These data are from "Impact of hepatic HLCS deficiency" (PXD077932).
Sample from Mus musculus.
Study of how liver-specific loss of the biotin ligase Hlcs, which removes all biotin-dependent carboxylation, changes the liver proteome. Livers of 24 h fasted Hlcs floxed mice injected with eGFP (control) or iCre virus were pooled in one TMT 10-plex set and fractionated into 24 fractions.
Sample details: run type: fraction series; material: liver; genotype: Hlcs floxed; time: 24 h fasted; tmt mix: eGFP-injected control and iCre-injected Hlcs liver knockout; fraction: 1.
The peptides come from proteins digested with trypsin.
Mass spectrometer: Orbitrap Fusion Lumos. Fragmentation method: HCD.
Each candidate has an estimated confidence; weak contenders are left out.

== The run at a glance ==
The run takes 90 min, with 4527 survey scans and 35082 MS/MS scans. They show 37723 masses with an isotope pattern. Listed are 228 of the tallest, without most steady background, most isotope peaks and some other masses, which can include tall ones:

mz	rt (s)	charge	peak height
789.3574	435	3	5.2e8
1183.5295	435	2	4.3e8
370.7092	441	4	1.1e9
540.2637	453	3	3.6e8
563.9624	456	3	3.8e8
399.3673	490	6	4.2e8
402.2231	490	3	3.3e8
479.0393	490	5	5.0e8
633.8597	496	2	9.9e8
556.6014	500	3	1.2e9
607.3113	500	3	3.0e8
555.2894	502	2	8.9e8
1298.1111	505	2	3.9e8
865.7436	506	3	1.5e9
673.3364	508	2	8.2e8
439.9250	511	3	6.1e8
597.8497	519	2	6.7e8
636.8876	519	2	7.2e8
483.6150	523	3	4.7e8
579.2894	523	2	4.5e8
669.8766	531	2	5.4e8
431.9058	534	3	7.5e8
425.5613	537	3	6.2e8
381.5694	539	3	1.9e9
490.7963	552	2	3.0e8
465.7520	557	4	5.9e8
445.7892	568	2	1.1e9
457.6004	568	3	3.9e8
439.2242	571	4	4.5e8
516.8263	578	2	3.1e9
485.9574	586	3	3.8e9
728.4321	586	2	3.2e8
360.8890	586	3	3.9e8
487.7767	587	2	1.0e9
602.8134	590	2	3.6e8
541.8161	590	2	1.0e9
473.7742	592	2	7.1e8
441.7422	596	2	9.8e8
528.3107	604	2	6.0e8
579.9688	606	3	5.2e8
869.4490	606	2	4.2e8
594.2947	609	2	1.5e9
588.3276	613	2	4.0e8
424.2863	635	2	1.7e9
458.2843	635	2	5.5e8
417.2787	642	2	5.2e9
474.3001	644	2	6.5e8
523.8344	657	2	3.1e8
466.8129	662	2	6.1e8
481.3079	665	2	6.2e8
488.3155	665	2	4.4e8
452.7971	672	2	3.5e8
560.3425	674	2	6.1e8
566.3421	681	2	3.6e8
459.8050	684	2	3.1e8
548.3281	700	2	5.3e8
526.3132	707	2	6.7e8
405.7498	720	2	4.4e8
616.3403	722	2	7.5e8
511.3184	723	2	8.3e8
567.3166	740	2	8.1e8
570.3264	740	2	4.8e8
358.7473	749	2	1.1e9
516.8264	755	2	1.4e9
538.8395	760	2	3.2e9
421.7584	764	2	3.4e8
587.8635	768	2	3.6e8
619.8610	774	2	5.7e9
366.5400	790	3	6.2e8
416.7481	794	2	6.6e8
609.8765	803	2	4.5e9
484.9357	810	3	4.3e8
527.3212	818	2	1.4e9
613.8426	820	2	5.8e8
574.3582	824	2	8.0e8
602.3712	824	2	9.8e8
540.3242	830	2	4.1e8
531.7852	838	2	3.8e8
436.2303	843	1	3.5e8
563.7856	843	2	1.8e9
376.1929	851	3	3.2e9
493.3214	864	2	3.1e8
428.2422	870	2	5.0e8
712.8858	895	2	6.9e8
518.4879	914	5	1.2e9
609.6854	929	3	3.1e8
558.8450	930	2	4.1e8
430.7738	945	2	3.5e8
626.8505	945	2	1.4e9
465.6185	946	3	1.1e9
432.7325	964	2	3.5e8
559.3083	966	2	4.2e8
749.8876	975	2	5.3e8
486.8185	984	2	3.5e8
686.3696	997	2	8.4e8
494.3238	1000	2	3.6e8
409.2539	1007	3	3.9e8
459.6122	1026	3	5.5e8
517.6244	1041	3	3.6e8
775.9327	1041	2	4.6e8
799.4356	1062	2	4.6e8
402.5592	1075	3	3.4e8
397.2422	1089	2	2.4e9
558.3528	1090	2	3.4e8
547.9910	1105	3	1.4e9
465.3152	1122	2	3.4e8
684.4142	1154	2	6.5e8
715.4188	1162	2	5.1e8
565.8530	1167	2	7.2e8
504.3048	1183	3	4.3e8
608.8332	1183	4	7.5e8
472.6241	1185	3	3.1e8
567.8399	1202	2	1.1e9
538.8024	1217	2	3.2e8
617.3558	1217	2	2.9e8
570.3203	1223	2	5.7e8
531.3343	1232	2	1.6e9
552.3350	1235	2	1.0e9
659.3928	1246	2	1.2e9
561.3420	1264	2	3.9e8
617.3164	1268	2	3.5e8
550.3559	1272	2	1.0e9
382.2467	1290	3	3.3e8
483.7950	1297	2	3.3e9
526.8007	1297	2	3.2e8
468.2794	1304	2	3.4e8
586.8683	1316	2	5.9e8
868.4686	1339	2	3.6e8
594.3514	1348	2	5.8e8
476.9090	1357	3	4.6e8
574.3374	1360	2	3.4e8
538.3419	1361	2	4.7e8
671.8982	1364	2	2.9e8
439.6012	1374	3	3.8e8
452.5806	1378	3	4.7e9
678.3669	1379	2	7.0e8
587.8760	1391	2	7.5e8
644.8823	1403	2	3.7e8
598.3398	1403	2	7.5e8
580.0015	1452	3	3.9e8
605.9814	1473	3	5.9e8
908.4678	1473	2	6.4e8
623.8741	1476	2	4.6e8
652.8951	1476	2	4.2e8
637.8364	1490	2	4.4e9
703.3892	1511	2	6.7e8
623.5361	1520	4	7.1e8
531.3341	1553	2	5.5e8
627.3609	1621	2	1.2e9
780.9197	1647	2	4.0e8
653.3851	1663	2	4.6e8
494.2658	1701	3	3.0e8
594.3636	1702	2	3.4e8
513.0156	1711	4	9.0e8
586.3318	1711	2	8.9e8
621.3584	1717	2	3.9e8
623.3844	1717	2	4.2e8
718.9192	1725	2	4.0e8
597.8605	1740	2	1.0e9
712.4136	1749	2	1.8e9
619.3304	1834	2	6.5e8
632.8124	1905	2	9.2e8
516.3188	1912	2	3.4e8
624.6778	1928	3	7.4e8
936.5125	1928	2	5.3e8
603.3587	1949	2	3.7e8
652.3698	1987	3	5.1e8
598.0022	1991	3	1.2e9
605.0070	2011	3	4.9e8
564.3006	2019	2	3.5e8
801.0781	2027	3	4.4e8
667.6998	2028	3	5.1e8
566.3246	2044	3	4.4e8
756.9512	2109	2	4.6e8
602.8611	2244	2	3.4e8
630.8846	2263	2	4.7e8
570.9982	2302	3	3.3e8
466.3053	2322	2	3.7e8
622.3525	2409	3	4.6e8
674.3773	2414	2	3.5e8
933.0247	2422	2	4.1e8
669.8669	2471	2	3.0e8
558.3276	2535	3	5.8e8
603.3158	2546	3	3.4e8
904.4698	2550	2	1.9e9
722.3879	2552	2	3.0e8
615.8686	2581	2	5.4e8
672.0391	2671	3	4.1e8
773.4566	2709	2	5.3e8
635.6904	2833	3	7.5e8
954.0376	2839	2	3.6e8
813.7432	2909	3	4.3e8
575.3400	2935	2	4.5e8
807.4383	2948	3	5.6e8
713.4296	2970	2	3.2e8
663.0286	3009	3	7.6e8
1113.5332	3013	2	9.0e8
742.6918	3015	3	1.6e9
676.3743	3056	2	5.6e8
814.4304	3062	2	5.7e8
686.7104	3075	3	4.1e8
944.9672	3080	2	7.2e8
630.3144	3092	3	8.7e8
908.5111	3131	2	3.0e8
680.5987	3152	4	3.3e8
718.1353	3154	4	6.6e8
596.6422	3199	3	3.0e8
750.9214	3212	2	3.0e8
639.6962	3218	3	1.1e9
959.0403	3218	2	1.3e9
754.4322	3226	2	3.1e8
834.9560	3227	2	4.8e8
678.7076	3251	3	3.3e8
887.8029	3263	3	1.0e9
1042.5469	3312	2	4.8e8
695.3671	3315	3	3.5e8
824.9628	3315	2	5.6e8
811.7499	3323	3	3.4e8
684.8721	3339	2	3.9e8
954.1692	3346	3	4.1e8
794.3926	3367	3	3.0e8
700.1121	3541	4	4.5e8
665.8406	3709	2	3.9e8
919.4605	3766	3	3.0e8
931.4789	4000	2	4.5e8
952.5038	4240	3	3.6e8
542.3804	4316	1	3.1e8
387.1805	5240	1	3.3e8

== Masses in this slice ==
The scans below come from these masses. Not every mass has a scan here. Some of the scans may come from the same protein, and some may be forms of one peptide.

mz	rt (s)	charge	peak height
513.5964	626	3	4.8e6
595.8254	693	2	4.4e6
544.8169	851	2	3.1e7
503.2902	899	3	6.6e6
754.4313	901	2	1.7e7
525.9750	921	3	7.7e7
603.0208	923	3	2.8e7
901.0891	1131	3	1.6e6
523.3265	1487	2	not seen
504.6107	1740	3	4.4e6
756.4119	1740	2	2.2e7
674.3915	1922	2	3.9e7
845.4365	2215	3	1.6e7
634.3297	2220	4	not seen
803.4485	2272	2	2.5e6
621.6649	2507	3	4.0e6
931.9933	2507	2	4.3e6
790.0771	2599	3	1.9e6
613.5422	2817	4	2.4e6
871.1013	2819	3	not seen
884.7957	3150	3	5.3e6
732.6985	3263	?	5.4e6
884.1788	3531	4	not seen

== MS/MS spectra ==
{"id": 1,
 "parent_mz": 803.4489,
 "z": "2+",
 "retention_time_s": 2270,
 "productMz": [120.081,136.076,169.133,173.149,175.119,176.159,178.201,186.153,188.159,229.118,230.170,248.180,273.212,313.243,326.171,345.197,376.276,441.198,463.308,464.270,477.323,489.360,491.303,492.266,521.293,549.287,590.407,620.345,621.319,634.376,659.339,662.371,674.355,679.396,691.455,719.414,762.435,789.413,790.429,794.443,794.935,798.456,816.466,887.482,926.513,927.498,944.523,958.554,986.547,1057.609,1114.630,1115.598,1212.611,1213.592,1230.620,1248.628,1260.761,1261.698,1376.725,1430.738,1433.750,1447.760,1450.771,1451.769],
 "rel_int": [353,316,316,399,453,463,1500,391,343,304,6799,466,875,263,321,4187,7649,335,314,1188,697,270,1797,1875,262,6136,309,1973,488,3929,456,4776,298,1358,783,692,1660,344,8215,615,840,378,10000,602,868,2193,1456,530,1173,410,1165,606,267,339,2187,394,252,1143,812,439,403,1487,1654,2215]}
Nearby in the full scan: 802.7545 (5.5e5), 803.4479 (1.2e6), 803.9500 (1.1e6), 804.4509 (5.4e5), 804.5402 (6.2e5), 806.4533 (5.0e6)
Fragment matches: {"y1": 376.28, "y2": 491.30, "y3": 620.35, "y4": 719.41, "y5": 816.47, "y6": 944.52, "y7": 1057.61, "y8": 1114.63, "y9": 1261.70, "b1": 345.20, "b2": 492.27, "b3": 549.29, "b4": 662.37, "b5": 790.43, "b6": 887.48, "b7": 986.55, "b8": 1115.60, "b9": 1230.62, "y5-H2O": 798.46, "y6-H2O": 926.51, "y6-NH3": 927.50, "b9-H2O": 1212.61, "b9-NH3": 1213.59, "a2": 464.27, "a3": 521.29, "a4": 634.38, "a5": 762.44, "a7": 958.55, "parent-H2O++": 794.44, "parent-NH3++": 794.94, "int. VE": 229.12, "int. PVE": 326.17, "int. PVED": 441.20, "Imm-F": 120.08, "cleaved tag": 230.17}
Peptide: (tmt)-DFGIQPVEDK(tmt) - 99%

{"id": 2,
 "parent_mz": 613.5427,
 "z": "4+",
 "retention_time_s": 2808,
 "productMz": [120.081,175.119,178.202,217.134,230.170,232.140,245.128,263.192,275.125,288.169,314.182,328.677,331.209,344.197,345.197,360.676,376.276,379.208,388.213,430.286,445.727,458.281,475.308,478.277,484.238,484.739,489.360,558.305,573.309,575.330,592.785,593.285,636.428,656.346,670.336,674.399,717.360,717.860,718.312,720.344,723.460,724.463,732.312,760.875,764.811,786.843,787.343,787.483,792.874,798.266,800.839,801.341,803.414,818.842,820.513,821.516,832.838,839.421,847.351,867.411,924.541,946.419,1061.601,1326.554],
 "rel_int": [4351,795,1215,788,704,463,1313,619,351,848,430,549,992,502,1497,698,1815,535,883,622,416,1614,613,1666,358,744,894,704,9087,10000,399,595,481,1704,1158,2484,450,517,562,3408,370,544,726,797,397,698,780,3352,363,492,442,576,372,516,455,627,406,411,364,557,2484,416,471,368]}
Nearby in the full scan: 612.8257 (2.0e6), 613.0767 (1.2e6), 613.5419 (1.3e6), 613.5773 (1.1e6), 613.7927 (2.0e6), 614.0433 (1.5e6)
Fragment matches: {"y1": 175.12, "y2": 232.14, "y3": 331.21, "y4": 478.28, "y5": 575.33, "y5++": 288.17, "y6": 674.40, "y7": 787.48, "y8": 924.54, "y9": 1061.60, "y13++": 792.87, "b1": 345.20, "b2": 458.28, "b3": 573.31, "b4": 720.34, "b5": 867.41, "b11++": 832.84, "y3-NH3": 314.18, "y5-NH3": 558.31, "y13-CH4SO++": 760.88, "b4-CH4SO": 656.35, "b5-CH4SO": 803.41, "b9-CH4SO": 1326.55, "a2": 430.29, "a5": 839.42, "int. PF-CO": 217.13, "int. PF": 245.13, "int. HH": 275.13, "int. VPF": 344.20, "Imm-F": 120.08, "cleaved tag": 230.17}
Peptide: (tmt)-DIDM(ox)FSM(ox)C(cam)EHHLVPFVGR - 99%
Likely co-fragmented peptide: (tmt)-SHSEPAEFSAQLDPSFIK(tmt) (4+, m/z 612.83): y1 376.28, y2 489.36, y3 636.43, b4 670.34, y4 723.46, y5 820.51

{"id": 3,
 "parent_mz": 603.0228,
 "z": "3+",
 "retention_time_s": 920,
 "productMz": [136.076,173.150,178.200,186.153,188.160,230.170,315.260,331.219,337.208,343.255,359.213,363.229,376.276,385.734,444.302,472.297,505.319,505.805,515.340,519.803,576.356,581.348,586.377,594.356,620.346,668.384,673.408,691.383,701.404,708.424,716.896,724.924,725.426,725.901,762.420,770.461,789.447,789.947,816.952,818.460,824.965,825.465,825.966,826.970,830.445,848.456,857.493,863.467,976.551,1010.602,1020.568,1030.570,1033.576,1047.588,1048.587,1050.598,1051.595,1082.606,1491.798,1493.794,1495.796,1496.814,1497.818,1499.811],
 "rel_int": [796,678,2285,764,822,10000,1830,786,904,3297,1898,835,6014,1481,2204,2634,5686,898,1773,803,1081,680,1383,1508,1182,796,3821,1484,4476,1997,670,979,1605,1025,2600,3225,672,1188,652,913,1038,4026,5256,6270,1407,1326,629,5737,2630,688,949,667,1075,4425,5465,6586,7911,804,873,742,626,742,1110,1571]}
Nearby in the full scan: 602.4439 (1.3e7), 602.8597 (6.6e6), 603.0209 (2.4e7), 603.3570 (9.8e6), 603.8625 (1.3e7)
Fragment matches: {"y1": 376.28, "y2": 505.32, "y3": 576.36, "y4": 673.41, "y4++": 337.21, "y5": 770.46, "y5++": 385.73, "y6": 857.49, "y9": 1082.61, "y11++": 668.38, "y12++": 724.92, "b1": 359.21, "b2": 472.30, "b4++": 363.23, "b4-NH3": 708.42, "b8-NH3": 1020.57, "a1": 331.22, "a2": 444.30, "cleaved tag": 230.17, "y12++ M+1": 725.43}
Peptide: (tmt)-ELPRPGASPPAEK(tmt) - 99%
Likely co-fragmented peptide: (tmt)-LTAADEK(tmt) (2+, m/z 603.36): b3 515.34, b4 586.38, y3 620.35, y4 691.38, b5 701.40, y5 762.42, b6 830.45, y6 863.47

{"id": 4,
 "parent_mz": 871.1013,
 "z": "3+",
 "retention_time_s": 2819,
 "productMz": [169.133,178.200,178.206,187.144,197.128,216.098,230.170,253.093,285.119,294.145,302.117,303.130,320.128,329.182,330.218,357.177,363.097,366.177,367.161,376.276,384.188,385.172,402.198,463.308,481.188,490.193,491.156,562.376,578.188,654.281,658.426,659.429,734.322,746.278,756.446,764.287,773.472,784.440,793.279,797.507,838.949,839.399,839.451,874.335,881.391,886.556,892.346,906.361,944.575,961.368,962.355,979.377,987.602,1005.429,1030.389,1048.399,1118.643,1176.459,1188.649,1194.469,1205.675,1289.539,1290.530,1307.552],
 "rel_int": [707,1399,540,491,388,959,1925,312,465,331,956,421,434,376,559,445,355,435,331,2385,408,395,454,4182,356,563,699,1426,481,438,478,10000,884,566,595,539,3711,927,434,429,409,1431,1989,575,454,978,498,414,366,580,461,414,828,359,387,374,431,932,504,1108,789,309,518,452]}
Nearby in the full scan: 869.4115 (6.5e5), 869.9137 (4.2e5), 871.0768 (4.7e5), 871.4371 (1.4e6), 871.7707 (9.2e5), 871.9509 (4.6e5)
Fragment matches: {"y1": 376.28, "y2": 463.31, "y3": 562.38, "y4": 659.43, "y4++": 330.22, "y5": 773.47, "y6": 886.56, "y7": 987.60, "y8": 1118.64, "y9": 1205.68, "b2": 216.10, "b3": 303.13, "b4": 402.20, "b7": 764.29, "b8": 892.35, "b9": 979.38, "b11": 1194.47, "b12": 1307.55, "y5-NH3": 756.45, "y9-NH3": 1188.65, "b3-H2O": 285.12, "b4-H2O": 384.19, "b4-NH3": 385.17, "b7-H2O": 746.28, "b8-H2O": 874.34, "b9-H2O": 961.37, "b9-NH3": 962.36, "b10-H2O": 1048.40, "b11-H2O": 1176.46, "b12-H2O": 1289.54, "b12-NH3": 1290.53, "int. PV-CO": 169.13, "int. PV": 197.13, "int. SMT-H2O": 302.12, "int. SMT": 320.13, "int. SQL": 329.18, "int. SC(cam)D": 363.10, "int. SC(cam)DQ": 491.16, "cleaved tag": 230.17}
Peptide: QSSVSC(cam)DQSSQLVSMTLNPVSK(tmt) - 99%

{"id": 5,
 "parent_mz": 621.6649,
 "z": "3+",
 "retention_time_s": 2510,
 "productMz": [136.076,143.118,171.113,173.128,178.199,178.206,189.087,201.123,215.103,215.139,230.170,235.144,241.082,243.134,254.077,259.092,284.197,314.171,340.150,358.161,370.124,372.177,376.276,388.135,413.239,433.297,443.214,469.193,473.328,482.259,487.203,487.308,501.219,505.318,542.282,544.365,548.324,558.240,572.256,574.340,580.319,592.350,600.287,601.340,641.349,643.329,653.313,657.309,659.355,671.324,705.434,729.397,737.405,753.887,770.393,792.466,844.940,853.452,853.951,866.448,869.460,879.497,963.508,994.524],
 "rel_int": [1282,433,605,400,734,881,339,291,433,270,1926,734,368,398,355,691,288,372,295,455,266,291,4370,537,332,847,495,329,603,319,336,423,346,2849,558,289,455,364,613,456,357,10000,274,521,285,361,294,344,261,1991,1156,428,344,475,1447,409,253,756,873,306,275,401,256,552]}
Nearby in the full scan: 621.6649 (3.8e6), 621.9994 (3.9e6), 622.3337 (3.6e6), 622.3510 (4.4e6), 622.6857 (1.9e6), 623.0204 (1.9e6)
Fragment matches: {"y1": 376.28, "y2": 505.32, "y3": 592.35, "y4": 705.43, "y5": 792.47, "y6": 879.50, "y7": 994.52, "b2": 171.11, "b3": 284.20, "b4": 413.24, "b5": 542.28, "b6": 671.32, "b7": 770.39, "b8": 869.46, "y2-H2O": 487.31, "y3-H2O": 574.34, "b6-H2O": 653.31, "a2": 143.12, "a6": 643.33, "int. SI-CO": 173.13, "int. SI": 201.12, "int. VD": 215.10, "int. LE-CO": 215.14, "int. EE-H2O": 241.08, "int. LE": 243.13, "int. EE": 259.09, "int. ALE": 314.17, "int. EEV-H2O": 340.15, "int. EEV": 358.16, "int. EEE-H2O": 370.12, "int. LEE": 372.18, "int. EEE": 388.14, "int. ALEE": 443.21, "int. EEEV": 487.20, "int. LEEE": 501.22, "cleaved tag": 230.17}
Peptide: VALEEEVVDSSISEK(tmt) - 99%

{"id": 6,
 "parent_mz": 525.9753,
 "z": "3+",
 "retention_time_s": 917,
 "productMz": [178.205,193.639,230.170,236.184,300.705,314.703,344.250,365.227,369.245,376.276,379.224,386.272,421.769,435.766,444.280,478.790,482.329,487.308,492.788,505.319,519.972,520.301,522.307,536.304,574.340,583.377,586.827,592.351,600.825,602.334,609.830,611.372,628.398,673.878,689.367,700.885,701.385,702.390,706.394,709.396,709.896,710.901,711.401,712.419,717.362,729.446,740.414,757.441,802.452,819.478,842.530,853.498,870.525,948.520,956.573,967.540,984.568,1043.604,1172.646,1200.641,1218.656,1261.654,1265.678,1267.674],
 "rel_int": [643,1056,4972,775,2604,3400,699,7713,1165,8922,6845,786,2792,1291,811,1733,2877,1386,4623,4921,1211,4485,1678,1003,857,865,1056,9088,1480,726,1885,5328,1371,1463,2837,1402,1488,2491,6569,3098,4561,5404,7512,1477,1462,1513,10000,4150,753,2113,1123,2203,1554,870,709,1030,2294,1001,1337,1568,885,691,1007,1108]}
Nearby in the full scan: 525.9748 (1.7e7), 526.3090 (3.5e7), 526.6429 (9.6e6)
Fragment matches: {"y1": 376.28, "y2": 505.32, "y3": 592.35, "y4": 706.39, "y5": 819.48, "y6": 948.52, "b1": 386.27, "b1++": 193.64, "b3": 628.40, "b3++": 314.70, "b4": 757.44, "b4++": 379.22, "b5": 870.53, "b5++": 435.77, "b6": 984.57, "b6++": 492.79, "b7++": 536.30, "b8": 1200.64, "b8++": 600.83, "y2-H2O": 487.31, "y3-H2O": 574.34, "y4-NH3": 689.37, "y5-NH3": 802.45, "y8-H2O": 1172.65, "y8-H2O++": 586.83, "b2-NH3": 482.33, "b3-NH3": 611.37, "b4-NH3": 740.41, "b5-NH3": 853.50, "b6-NH3": 967.54, "a4": 729.45, "a5": 842.53, "a6": 956.57, "parent-H2O+++": 519.97, "parent-NH3+++": 520.30, "cleaved tag": 230.17}
Peptide: (tmt)-RLEELNSEK(tmt) - 99%

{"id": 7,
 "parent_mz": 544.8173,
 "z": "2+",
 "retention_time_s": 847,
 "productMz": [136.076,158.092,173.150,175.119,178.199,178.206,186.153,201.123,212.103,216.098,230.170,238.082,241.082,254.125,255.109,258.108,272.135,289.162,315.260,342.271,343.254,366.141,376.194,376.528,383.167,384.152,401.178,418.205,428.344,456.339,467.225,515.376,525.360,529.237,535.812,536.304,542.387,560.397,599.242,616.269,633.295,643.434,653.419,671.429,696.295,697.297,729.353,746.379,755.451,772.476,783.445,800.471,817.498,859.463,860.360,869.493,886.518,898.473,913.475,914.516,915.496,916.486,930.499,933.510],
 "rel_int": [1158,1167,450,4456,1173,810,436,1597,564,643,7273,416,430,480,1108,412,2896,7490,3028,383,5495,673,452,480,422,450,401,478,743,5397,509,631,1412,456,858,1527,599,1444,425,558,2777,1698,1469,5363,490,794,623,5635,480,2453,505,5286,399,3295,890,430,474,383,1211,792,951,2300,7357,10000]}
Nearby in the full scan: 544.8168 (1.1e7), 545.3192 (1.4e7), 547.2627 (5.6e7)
Fragment matches: {"y1": 175.12, "y2": 289.16, "y3": 418.21, "y5": 633.30, "y6": 746.38, "b1": 343.25, "b2": 456.34, "b4": 671.43, "b5": 800.47, "b6": 914.52, "y1-NH3": 158.09, "y2-NH3": 272.14, "y3-NH3": 401.18, "y4-NH3": 529.24, "y5-NH3": 616.27, "y6-NH3": 729.35, "b3-H2O": 525.36, "b4-H2O": 653.42, "b5-NH3": 783.45, "a1": 315.26, "a2": 428.34, "a3": 515.38, "a4": 643.43, "a5": 772.48, "a6": 886.52, "parent-H2O++": 535.81, "parent-NH3++": 536.30, "int. LS": 201.12, "int. SQ": 216.10, "int. QE": 258.11, "cleaved tag": 230.17}
Peptide: (tmt)-LLSQENR - 90%

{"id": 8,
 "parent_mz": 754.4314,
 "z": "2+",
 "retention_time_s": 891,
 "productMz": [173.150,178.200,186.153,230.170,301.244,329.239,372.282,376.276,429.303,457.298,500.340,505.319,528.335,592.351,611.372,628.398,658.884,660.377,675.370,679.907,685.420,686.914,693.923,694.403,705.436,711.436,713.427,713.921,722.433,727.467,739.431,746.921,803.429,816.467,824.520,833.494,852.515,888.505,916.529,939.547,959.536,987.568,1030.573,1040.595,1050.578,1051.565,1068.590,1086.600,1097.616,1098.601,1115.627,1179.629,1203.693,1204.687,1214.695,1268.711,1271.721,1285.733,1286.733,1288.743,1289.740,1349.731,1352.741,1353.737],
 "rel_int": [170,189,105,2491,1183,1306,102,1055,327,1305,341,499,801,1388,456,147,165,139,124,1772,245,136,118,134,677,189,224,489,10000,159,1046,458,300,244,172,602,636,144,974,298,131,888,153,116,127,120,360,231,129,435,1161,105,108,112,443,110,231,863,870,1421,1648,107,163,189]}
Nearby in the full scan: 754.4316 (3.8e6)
Fragment matches: {"y1": 376.28, "y2": 505.32, "y3": 592.35, "y4": 705.44, "y5": 833.49, "y7": 1051.57, "y8": 1179.63, "b1": 329.24, "b2": 457.30, "b3": 528.34, "b4": 675.37, "b5": 803.43, "y5-NH3": 816.47, "y6-CH4SO": 916.53, "y7-CH4SO": 987.57, "y8-CH4SO": 1115.63, "b4-CH4SO": 611.37, "b5-CH4SO": 739.43, "b6-CH4SO": 852.52, "b7-CH4SO": 939.55, "b8-CH4SO": 1068.59, "a1": 301.24, "a2": 429.30, "a3": 500.34, "parent-CH4SO++": 722.43, "cleaved tag": 230.17}
Peptide: (tmt)-VQAM(ox)QISEK(tmt) - 99%

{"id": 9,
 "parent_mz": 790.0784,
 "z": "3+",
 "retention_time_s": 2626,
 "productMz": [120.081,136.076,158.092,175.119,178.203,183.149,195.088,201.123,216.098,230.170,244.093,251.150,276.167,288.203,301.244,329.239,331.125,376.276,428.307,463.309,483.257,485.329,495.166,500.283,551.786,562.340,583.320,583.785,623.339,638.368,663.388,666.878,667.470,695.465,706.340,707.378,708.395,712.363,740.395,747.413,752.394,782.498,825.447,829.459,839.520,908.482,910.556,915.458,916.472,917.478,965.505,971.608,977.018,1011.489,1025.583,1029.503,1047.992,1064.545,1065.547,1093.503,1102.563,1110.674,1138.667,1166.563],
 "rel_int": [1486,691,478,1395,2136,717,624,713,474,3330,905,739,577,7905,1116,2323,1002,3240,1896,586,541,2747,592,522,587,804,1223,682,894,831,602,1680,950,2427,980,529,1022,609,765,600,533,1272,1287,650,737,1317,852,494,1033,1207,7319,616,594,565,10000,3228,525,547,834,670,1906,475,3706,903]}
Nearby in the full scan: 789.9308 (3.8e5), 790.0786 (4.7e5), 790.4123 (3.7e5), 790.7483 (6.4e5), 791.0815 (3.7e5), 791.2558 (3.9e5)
Fragment matches: {"y1": 175.12, "y2": 288.20, "y4": 500.28, "y9": 1093.50, "b1": 329.24, "b2": 428.31, "b3": 485.33, "b5": 695.47, "b6": 782.50, "b7": 839.52, "b8": 910.56, "b9": 1025.58, "b10": 1138.67, "b11++": 638.37, "b12++": 666.88, "b13++": 740.40, "y1-NH3": 158.09, "y4-NH3": 483.26, "y5-CH4SO": 583.32, "y6-CH4SO": 712.36, "y7-CH4SO": 825.45, "y9-CH4SO": 1029.50, "y10-CH4SO": 1166.56, "y19-H2O++": 1011.49, "a1": 301.24, "a5": 667.47, "a10": 1110.67, "int. HG": 195.09, "int. IS": 201.12, "int. SGA": 216.10, "int. GAD": 244.09, "int. LH": 251.15, "int. SGAD": 331.13, "cleaved tag": 230.17}
Peptide: (tmt)-VVGPISGADLHGM(ox)LEM(ox)PDLR - 99%

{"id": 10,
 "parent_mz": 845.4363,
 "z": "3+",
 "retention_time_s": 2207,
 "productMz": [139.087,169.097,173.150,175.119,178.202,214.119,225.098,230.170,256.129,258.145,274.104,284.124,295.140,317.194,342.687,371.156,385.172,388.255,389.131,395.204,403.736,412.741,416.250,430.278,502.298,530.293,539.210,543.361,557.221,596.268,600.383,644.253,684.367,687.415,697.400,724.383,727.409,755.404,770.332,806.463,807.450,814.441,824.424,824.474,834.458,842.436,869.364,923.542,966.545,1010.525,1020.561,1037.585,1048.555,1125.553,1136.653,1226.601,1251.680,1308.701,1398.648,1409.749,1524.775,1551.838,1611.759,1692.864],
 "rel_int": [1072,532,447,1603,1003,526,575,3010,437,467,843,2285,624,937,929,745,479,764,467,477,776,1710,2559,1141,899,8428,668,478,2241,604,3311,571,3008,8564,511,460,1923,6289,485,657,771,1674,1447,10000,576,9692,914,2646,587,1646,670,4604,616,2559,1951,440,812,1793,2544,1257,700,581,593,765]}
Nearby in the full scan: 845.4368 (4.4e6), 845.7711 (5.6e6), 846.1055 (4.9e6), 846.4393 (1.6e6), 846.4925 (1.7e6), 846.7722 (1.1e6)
Fragment matches: {"y1": 175.12, "y3": 317.19, "y4": 430.28, "y5": 543.36, "y6": 600.38, "y7": 687.42, "y8": 824.47, "y8++": 412.74, "y9": 923.54, "y10": 1037.59, "y11": 1136.65, "y12": 1251.68, "y13": 1308.70, "y14": 1409.75, "y15": 1524.78, "y17": 1692.86, "b1": 416.25, "b2": 530.29, "b4": 684.37, "b5": 755.40, "b6": 842.44, "b8": 1010.53, "b9": 1125.55, "b10": 1226.60, "b12": 1398.65, "b14": 1611.76, "y8-H2O": 806.46, "y8-NH3": 807.45, "y8-H2O++": 403.74, "y10-NH3": 1020.56, "b6-H2O": 824.42, "a1": 388.26, "a2": 502.30, "a5": 727.41, "a6": 814.44, "int. PA": 169.10, "int. VN": 214.12, "int. HS": 225.10, "int. ASP": 256.13, "int. SGI": 258.15, "int. DTG": 274.10, "int. PAD": 284.12, "int. SPAD": 371.16, "int. PADT": 385.17, "int. DTGD": 389.13, "int. HSGI": 395.20, "int. PADTGD": 557.22, "cleaved tag": 230.17}
Peptide: (tmt)-WNPGASPADTGDVNVHSGIIAAR - 99%

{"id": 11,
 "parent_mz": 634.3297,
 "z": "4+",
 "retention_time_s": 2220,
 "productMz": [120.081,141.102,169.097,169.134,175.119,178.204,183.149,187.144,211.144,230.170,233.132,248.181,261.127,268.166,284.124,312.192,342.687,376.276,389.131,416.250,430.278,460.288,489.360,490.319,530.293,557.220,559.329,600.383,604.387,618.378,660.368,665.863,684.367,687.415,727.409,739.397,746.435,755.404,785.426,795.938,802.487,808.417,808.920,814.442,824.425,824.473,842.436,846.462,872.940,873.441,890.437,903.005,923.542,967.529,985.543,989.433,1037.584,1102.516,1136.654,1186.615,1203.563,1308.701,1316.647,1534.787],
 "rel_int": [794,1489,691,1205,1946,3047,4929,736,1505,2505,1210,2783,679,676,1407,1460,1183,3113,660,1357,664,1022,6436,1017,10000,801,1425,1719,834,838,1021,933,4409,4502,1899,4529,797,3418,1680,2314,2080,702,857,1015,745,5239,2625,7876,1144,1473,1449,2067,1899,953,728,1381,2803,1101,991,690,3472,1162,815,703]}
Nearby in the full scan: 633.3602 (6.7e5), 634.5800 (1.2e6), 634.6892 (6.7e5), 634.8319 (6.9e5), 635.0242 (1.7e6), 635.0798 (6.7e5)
Same neutral mass as scan 10, at another charge and at about the same time. Recurring here: scan 10's y4, y6, y7, y8, y9, y10, y11 and y13.
Fragment matches: {"y1": 175.12, "y4": 430.28, "y6": 600.38, "y7": 687.42, "y8": 824.47, "y9": 923.54, "y10": 1037.58, "y11": 1136.65, "y13": 1308.70, "b1": 416.25, "b2": 530.29, "b4": 684.37, "b5": 755.40, "b6": 842.44, "b6-H2O": 824.43, "a5": 727.41, "a6": 814.44, "int. PAD": 284.12, "int. DTGD": 389.13, "int. PADTGD": 557.22, "cleaved tag": 230.17}
Peptide: (tmt)-WNPGASPADTGDVNVHSGIIAAR - 99%

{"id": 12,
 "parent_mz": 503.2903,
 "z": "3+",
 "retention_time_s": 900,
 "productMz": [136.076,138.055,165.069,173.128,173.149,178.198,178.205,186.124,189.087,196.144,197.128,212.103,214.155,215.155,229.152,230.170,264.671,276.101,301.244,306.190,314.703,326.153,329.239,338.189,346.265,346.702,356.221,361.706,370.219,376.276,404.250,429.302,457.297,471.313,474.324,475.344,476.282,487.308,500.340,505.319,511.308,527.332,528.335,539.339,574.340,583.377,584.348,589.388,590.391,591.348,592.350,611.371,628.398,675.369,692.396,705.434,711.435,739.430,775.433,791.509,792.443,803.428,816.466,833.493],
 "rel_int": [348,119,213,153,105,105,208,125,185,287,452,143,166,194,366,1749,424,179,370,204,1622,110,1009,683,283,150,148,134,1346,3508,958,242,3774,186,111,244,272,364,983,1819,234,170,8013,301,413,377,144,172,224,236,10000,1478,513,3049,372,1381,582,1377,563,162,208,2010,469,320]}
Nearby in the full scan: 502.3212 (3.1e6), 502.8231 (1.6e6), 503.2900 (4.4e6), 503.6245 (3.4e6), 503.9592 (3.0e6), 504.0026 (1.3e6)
Same neutral mass as scan 8, at another charge and at about the same time. Shared peaks include scan 8's b3, b4, b5, y1, y2, y3, y4 and y5.
Fragment matches: {"y1": 376.28, "y2": 505.32, "y3": 592.35, "y4": 705.43, "y5": 833.49, "b1": 329.24, "b2": 457.30, "b3": 528.34, "b4": 675.37, "b5": 803.43, "y2-H2O": 487.31, "y3-H2O": 574.34, "y5-NH3": 816.47, "b3-NH3": 511.31, "b4-CH4SO": 611.37, "b5-CH4SO": 739.43, "a1": 301.24, "a2": 429.30, "a3": 500.34, "a5": 775.43, "int. M(ox)Q": 276.10, "cleaved tag": 230.17}
Peptide: (tmt)-VQAM(ox)QISEK(tmt) - 99%

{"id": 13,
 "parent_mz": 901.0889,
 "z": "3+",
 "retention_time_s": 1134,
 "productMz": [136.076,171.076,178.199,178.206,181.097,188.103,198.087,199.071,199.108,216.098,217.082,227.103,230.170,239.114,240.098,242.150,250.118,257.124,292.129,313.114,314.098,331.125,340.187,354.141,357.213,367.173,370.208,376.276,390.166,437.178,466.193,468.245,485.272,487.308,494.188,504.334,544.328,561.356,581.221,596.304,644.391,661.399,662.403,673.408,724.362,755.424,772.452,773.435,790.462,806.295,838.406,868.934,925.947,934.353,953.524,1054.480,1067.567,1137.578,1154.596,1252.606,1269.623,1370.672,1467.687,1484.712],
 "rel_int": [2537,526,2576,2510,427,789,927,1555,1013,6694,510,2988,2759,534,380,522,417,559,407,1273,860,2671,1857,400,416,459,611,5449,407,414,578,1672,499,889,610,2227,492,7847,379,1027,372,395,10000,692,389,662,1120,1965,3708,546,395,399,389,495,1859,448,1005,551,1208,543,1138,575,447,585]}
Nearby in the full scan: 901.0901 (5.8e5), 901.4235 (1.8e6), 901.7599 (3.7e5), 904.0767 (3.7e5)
Fragment matches: {"y1": 376.28, "y2": 504.33, "y3": 561.36, "y4": 662.40, "y5": 790.46, "y6": 953.52, "y7": 1067.57, "y8": 1154.60, "y9": 1269.62, "y10": 1370.67, "y11": 1484.71, "b2": 216.10, "b3": 331.13, "b4": 494.19, "y2-NH3": 487.31, "y3-NH3": 544.33, "y4-H2O": 644.39, "y5-H2O": 772.45, "y5-NH3": 773.44, "y8-NH3": 1137.58, "y9-NH3": 1252.61, "y11-NH3": 1467.69, "y14-H2O++": 925.95, "b2-H2O": 198.09, "b2-NH3": 199.07, "b3-H2O": 313.11, "b3-NH3": 314.10, "a2": 188.10, "a4": 466.19, "int. PE-CO": 199.11, "int. TD": 217.08, "int. PE": 227.10, "int. LQ": 242.15, "int. QQ": 257.12, "int. YQ": 292.13, "int. PEL": 340.19, "int. LQQ": 370.21, "int. YPE": 390.17, "int. PELQ": 468.25, "int. PELQQ": 596.30, "int. PELQQQ": 724.36, "Imm-Y": 136.08, "cleaved tag": 230.17}
Peptide: NTDYPELQQQNTDSNYQTGQK(tmt) - 99%

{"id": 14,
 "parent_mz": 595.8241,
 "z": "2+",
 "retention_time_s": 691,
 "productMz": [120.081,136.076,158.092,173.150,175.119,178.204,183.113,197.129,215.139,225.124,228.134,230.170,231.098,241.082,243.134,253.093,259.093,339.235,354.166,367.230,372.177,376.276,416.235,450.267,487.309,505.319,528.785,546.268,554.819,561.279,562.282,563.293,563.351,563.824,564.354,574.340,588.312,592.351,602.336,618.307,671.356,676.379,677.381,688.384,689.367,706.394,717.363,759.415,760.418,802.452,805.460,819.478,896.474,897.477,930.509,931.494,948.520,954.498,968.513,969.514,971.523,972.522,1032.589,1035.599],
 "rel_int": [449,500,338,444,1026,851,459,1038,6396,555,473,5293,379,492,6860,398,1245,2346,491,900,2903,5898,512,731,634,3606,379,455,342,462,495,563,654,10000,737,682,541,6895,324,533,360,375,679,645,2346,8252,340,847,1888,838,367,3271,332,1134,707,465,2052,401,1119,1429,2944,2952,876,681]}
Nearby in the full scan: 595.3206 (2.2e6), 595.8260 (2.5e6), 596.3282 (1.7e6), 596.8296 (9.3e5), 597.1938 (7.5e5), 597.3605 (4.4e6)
Against scan 6, this peptide measures about 385.27 Da lighter. Shared peaks include scan 6's y1, y2, y3, y4, y5 and y6. Moved by the same mass: scan 6's b3 to 243.13 (b2 here), b4 to 372.18 (b3 here).
Fragment matches: {"y1": 376.28, "y2": 505.32, "y3": 592.35, "y4": 706.39, "y5": 819.48, "y6": 948.52, "b2": 243.13, "b3": 372.18, "y2-H2O": 487.31, "y3-H2O": 574.34, "y4-H2O": 688.38, "y4-NH3": 689.37, "y5-NH3": 802.45, "y6-H2O": 930.51, "y6-NH3": 931.49, "b2-H2O": 225.12, "b3-H2O": 354.17, "a2": 215.14, "int. LN": 228.13, "int. EE-CO": 231.10, "int. EE-H2O": 241.08, "int. EE": 259.09, "cleaved tag": 230.17}
Peptide: LEELNSEK(tmt) - 90%

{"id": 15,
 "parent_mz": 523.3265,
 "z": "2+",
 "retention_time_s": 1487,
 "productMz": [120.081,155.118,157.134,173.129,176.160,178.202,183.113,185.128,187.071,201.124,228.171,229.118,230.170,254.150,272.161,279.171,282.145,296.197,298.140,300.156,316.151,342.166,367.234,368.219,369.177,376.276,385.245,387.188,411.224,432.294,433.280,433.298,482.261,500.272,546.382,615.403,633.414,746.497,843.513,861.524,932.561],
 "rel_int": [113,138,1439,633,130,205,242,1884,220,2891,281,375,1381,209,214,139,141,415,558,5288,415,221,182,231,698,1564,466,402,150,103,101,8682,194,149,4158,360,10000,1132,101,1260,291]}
Fragment matches: {"y1": 376.28, "y2": 433.30, "y3": 546.38, "y4": 633.41, "y5": 746.50, "y6": 861.52, "y7": 932.56, "b2": 185.13, "b3": 300.16, "b5": 500.27, "y4-H2O": 615.40, "y6-H2O": 843.51, "b3-H2O": 282.15, "b5-H2O": 482.26, "a2": 157.13, "a3": 272.16, "int. IS-CO": 173.13, "int. IS-H2O": 183.11, "int. AD": 187.07, "int. IS": 201.12, "int. DI": 229.12, "int. DIS-H2O": 298.14, "int. DIS": 316.15, "int. ADIS": 387.19, "cleaved tag": 230.17}
Peptide: LADISLGK(tmt) - 99%

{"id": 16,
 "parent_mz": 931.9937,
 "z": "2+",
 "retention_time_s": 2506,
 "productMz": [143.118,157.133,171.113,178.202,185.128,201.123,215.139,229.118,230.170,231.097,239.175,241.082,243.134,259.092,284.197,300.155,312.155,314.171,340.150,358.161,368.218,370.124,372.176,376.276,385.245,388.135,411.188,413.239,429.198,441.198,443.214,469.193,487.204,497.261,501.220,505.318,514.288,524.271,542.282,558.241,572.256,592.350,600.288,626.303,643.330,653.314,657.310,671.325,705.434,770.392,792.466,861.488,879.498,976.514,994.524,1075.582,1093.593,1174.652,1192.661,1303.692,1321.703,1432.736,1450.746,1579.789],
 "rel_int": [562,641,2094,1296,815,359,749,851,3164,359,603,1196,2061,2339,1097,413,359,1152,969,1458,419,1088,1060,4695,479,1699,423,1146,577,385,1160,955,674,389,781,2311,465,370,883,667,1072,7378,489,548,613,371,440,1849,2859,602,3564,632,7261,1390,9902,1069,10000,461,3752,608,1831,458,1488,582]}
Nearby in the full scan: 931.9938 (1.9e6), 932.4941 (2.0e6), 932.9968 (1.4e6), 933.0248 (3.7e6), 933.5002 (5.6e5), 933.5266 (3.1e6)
The same neutral mass as scan 5, in a different charge state and at about the same time. The peaks in common include that scan's b7, y1, y2, y3, y4, y5, y6 and y7.
Fragment matches: {"y1": 376.28, "y2": 505.32, "y3": 592.35, "y4": 705.43, "y5": 792.47, "y6": 879.50, "y7": 994.52, "y8": 1093.59, "y9": 1192.66, "y10": 1321.70, "y11": 1450.75, "y12": 1579.79, "b2": 171.11, "b3": 284.20, "b4": 413.24, "b5": 542.28, "b6": 671.33, "b7": 770.39, "y6-H2O": 861.49, "y7-H2O": 976.51, "y8-H2O": 1075.58, "y9-H2O": 1174.65, "y10-H2O": 1303.69, "y11-H2O": 1432.74, "b5-H2O": 524.27, "b6-H2O": 653.31, "a2": 143.12, "a4": 385.25, "a5": 514.29, "a6": 643.33, "int. AL-CO": 157.13, "int. AL": 185.13, "int. SI": 201.12, "int. LE-CO": 215.14, "int. EV": 229.12, "int. EE-CO": 231.10, "int. EE-H2O": 241.08, "int. LE": 243.13, "int. EE": 259.09, "int. ALE": 314.17, "int. EEV-H2O": 340.15, "int. EEV": 358.16, "int. EEE-H2O": 370.12, "int. LEE": 372.18, "int. EEE": 388.14, "int. ALEE": 443.21, "int. EEEV": 487.20, "int. LEEE": 501.22, "cleaved tag": 230.17}
Peptide: VALEEEVVDSSISEK(tmt) - 99%

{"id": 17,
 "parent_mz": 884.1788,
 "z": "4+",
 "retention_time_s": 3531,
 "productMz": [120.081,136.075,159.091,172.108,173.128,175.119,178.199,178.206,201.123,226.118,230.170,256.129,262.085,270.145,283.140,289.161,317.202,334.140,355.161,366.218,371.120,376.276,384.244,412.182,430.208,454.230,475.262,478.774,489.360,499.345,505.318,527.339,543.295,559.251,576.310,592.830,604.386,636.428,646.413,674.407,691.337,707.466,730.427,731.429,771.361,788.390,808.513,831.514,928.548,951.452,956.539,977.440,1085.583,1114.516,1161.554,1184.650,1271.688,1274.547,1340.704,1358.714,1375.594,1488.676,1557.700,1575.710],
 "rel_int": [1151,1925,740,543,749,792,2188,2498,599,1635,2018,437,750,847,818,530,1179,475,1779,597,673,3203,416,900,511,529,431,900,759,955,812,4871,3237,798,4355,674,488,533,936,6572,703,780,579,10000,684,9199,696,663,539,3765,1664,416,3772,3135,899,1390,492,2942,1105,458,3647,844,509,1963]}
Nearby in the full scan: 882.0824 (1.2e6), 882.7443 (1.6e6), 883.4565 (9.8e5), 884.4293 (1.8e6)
Fragment matches: {"y1": 175.12, "y2": 289.16, "y4": 475.26, "y5": 576.31, "y6": 691.34, "y7": 788.39, "y8": 951.45, "y9": 1114.52, "y10": 1274.55, "y11": 1375.59, "y12": 1488.68, "y13": 1575.71, "b1": 317.20, "b3": 527.34, "b4": 674.41, "b5": 731.43, "b7": 956.54, "b8": 1085.58, "b9": 1184.65, "b10": 1271.69, "b11": 1358.71, "y7-NH3": 771.36, "y13-H2O": 1557.70, "b11-H2O": 1340.70, "a3": 499.35, "a4": 646.41, "a7": 928.55, "int. SI-CO": 173.13, "int. SI": 201.12, "int. PQ": 226.12, "int. TC(cam)": 262.09, "int. GPQ": 283.14, "int. PQE": 355.16, "int. GPQE": 412.18, "int. FGPQ": 430.21, "int. PQEV": 454.23, "Imm-F": 120.08, "Imm-Y": 136.08, "cleaved tag": 230.17}
Peptide: (tmt)-SPIFGPQEVSSIEGDSVSITC(cam)YYPDTSVNR - 99%

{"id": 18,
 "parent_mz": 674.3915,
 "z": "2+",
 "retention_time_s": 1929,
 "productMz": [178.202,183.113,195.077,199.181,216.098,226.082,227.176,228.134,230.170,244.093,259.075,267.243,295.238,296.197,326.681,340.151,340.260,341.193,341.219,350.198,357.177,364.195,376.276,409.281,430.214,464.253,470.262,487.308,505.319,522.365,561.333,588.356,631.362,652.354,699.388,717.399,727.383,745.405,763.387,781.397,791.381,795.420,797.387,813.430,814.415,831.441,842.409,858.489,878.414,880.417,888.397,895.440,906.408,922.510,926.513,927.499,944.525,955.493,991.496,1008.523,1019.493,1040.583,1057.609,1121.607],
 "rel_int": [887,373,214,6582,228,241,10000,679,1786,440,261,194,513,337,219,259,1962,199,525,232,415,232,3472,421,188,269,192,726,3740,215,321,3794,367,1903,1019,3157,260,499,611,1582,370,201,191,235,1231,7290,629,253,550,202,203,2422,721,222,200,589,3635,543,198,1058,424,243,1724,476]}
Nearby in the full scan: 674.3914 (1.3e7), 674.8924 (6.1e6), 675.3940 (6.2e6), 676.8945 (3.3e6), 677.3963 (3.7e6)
Fragment matches: {"y1": 376.28, "y2": 505.32, "y3": 652.35, "y4": 781.40, "y5": 895.44, "y6": 1008.52, "y7": 1121.61, "b2": 227.18, "b3": 340.26, "y2-H2O": 487.31, "y3-CH4SO": 588.36, "y4-CH4SO": 717.40, "y4-H2O": 763.39, "y5-CH4SO": 831.44, "y5-NH3": 878.41, "y6-CH4SO": 944.53, "y6-NH3": 991.50, "y7-CH4SO": 1057.61, "a2": 199.18, "int. NE-CO": 216.10, "int. NE-H2O": 226.08, "int. LN": 228.13, "int. NE": 244.09, "int. LLN": 341.22, "int. LNE": 357.18, "int. LLNE": 470.26, "cleaved tag": 230.17}
Peptide: ILLLNEM(ox)EK(tmt) - 99%

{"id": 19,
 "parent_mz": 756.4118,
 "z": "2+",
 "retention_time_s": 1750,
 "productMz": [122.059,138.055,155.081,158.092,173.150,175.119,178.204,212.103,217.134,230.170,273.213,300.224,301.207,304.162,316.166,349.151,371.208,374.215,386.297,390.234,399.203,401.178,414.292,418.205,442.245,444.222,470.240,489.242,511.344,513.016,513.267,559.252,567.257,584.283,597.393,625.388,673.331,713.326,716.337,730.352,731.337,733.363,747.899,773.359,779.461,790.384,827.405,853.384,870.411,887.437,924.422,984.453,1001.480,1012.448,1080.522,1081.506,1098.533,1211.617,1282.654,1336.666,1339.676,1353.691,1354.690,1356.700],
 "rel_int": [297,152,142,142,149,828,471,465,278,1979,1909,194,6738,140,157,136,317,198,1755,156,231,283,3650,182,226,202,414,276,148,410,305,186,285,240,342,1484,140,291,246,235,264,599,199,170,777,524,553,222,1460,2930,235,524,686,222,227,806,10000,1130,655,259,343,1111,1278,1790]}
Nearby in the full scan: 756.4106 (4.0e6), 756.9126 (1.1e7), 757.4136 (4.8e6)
Fragment matches: {"y1": 175.12, "y2": 304.16, "y3": 418.21, "y4": 489.24, "y6": 733.36, "y7": 790.38, "y8": 887.44, "y8++": 444.22, "y9": 1001.48, "y10": 1098.53, "y11": 1211.62, "b1": 301.21, "b2": 414.29, "b3": 511.34, "b4": 625.39, "b6": 779.46, "y1-NH3": 158.09, "y3-NH3": 401.18, "y6-NH3": 716.34, "y7-NH3": 773.36, "y8-NH3": 870.41, "y9-NH3": 984.45, "y10-H2O": 1080.52, "y10-NH3": 1081.51, "a1": 273.21, "a2": 386.30, "a4": 597.39, "parent-NH3++": 747.90, "int. PG": 155.08, "int. PN": 212.10, "int. PFA": 316.17, "int. PGPF": 399.20, "int. PGPFA": 470.24, "int. PFANE": 559.25, "int. PGPFAN": 584.28, "cleaved tag": 230.17}
Peptide: (tmt)-AIPNPGPFANER - 99%

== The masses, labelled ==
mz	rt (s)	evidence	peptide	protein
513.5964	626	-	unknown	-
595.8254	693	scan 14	LEELNSEK(tmt)	Agl
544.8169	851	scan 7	(tmt)-LLSQENR	Agl
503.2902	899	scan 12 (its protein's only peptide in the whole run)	(tmt)-VQAM(ox)QISEK(tmt)	Cdv3 (rests on one peptide)
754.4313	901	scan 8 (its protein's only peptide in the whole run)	(tmt)-VQAM(ox)QISEK(tmt)	Cdv3 (rests on one peptide)
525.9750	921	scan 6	(tmt)-RLEELNSEK(tmt)	Agl
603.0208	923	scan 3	(tmt)-ELPRPGASPPAEK(tmt)	Gch1
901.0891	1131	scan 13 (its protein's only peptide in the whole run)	NTDYPELQQQNTDSNYQTGQK(tmt)	Golga5 (rests on one peptide)
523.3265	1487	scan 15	LADISLGK(tmt)	DSG1 of Homo sapiens (or a close relative), a contaminant
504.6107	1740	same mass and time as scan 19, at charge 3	(tmt)-AIPNPGPFANER	Pigr
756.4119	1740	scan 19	(tmt)-AIPNPGPFANER	Pigr
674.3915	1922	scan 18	ILLLNEM(ox)EK(tmt)	Agl
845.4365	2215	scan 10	(tmt)-WNPGASPADTGDVNVHSGIIAAR	Agl
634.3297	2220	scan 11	(tmt)-WNPGASPADTGDVNVHSGIIAAR	Agl
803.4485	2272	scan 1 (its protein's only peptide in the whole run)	(tmt)-DFGIQPVEDK(tmt)	Atxn7l3b (rests on one peptide)
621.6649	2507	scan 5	VALEEEVVDSSISEK(tmt)	Pigr
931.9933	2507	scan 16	VALEEEVVDSSISEK(tmt)	Pigr
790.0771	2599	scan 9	(tmt)-VVGPISGADLHGM(ox)LEM(ox)PDLR	DSG1 of Homo sapiens, a contaminant
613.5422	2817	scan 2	(tmt)-DIDM(ox)FSM(ox)C(cam)EHHLVPFVGR	Gch1
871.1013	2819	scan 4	QSSVSC(cam)DQSSQLVSMTLNPVSK(tmt)	Pigr
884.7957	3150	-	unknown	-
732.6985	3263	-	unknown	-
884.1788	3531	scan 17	(tmt)-SPIFGPQEVSSIEGDSVSITC(cam)YYPDTSVNR	Pigr

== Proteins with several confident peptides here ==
- Scans 2 and 3: 2 peptides of GTP cyclohydrolase 1 (Gch1, Q05915). These scans cover residues 17-29 and 125-142 of its 241 residues.
- Scans 4, 5, 16, 17 and 19: 4 peptides of Polymeric immunoglobulin receptor (Pigr, O70570). These scans cover residues 20-49, 517-538, 585-599 and 603-614 of its 771 residues.
- Scans 6, 7, 10, 11, 14 and 18: 5 peptides of Glycogen debranching enzyme (Agl, F8VPN4). These scans cover residues 9-17, 316-322, 377-385 and 680-702 of its 1532 residues.
- Scans 9 and 15: 2 peptides of Desmoglein-1 (DSG1, Q02413, Homo sapiens), a common contaminant. These scans cover residues 758-765 and 868-887 of its 1049 residues. 1 of the peptides could also come from a close relative.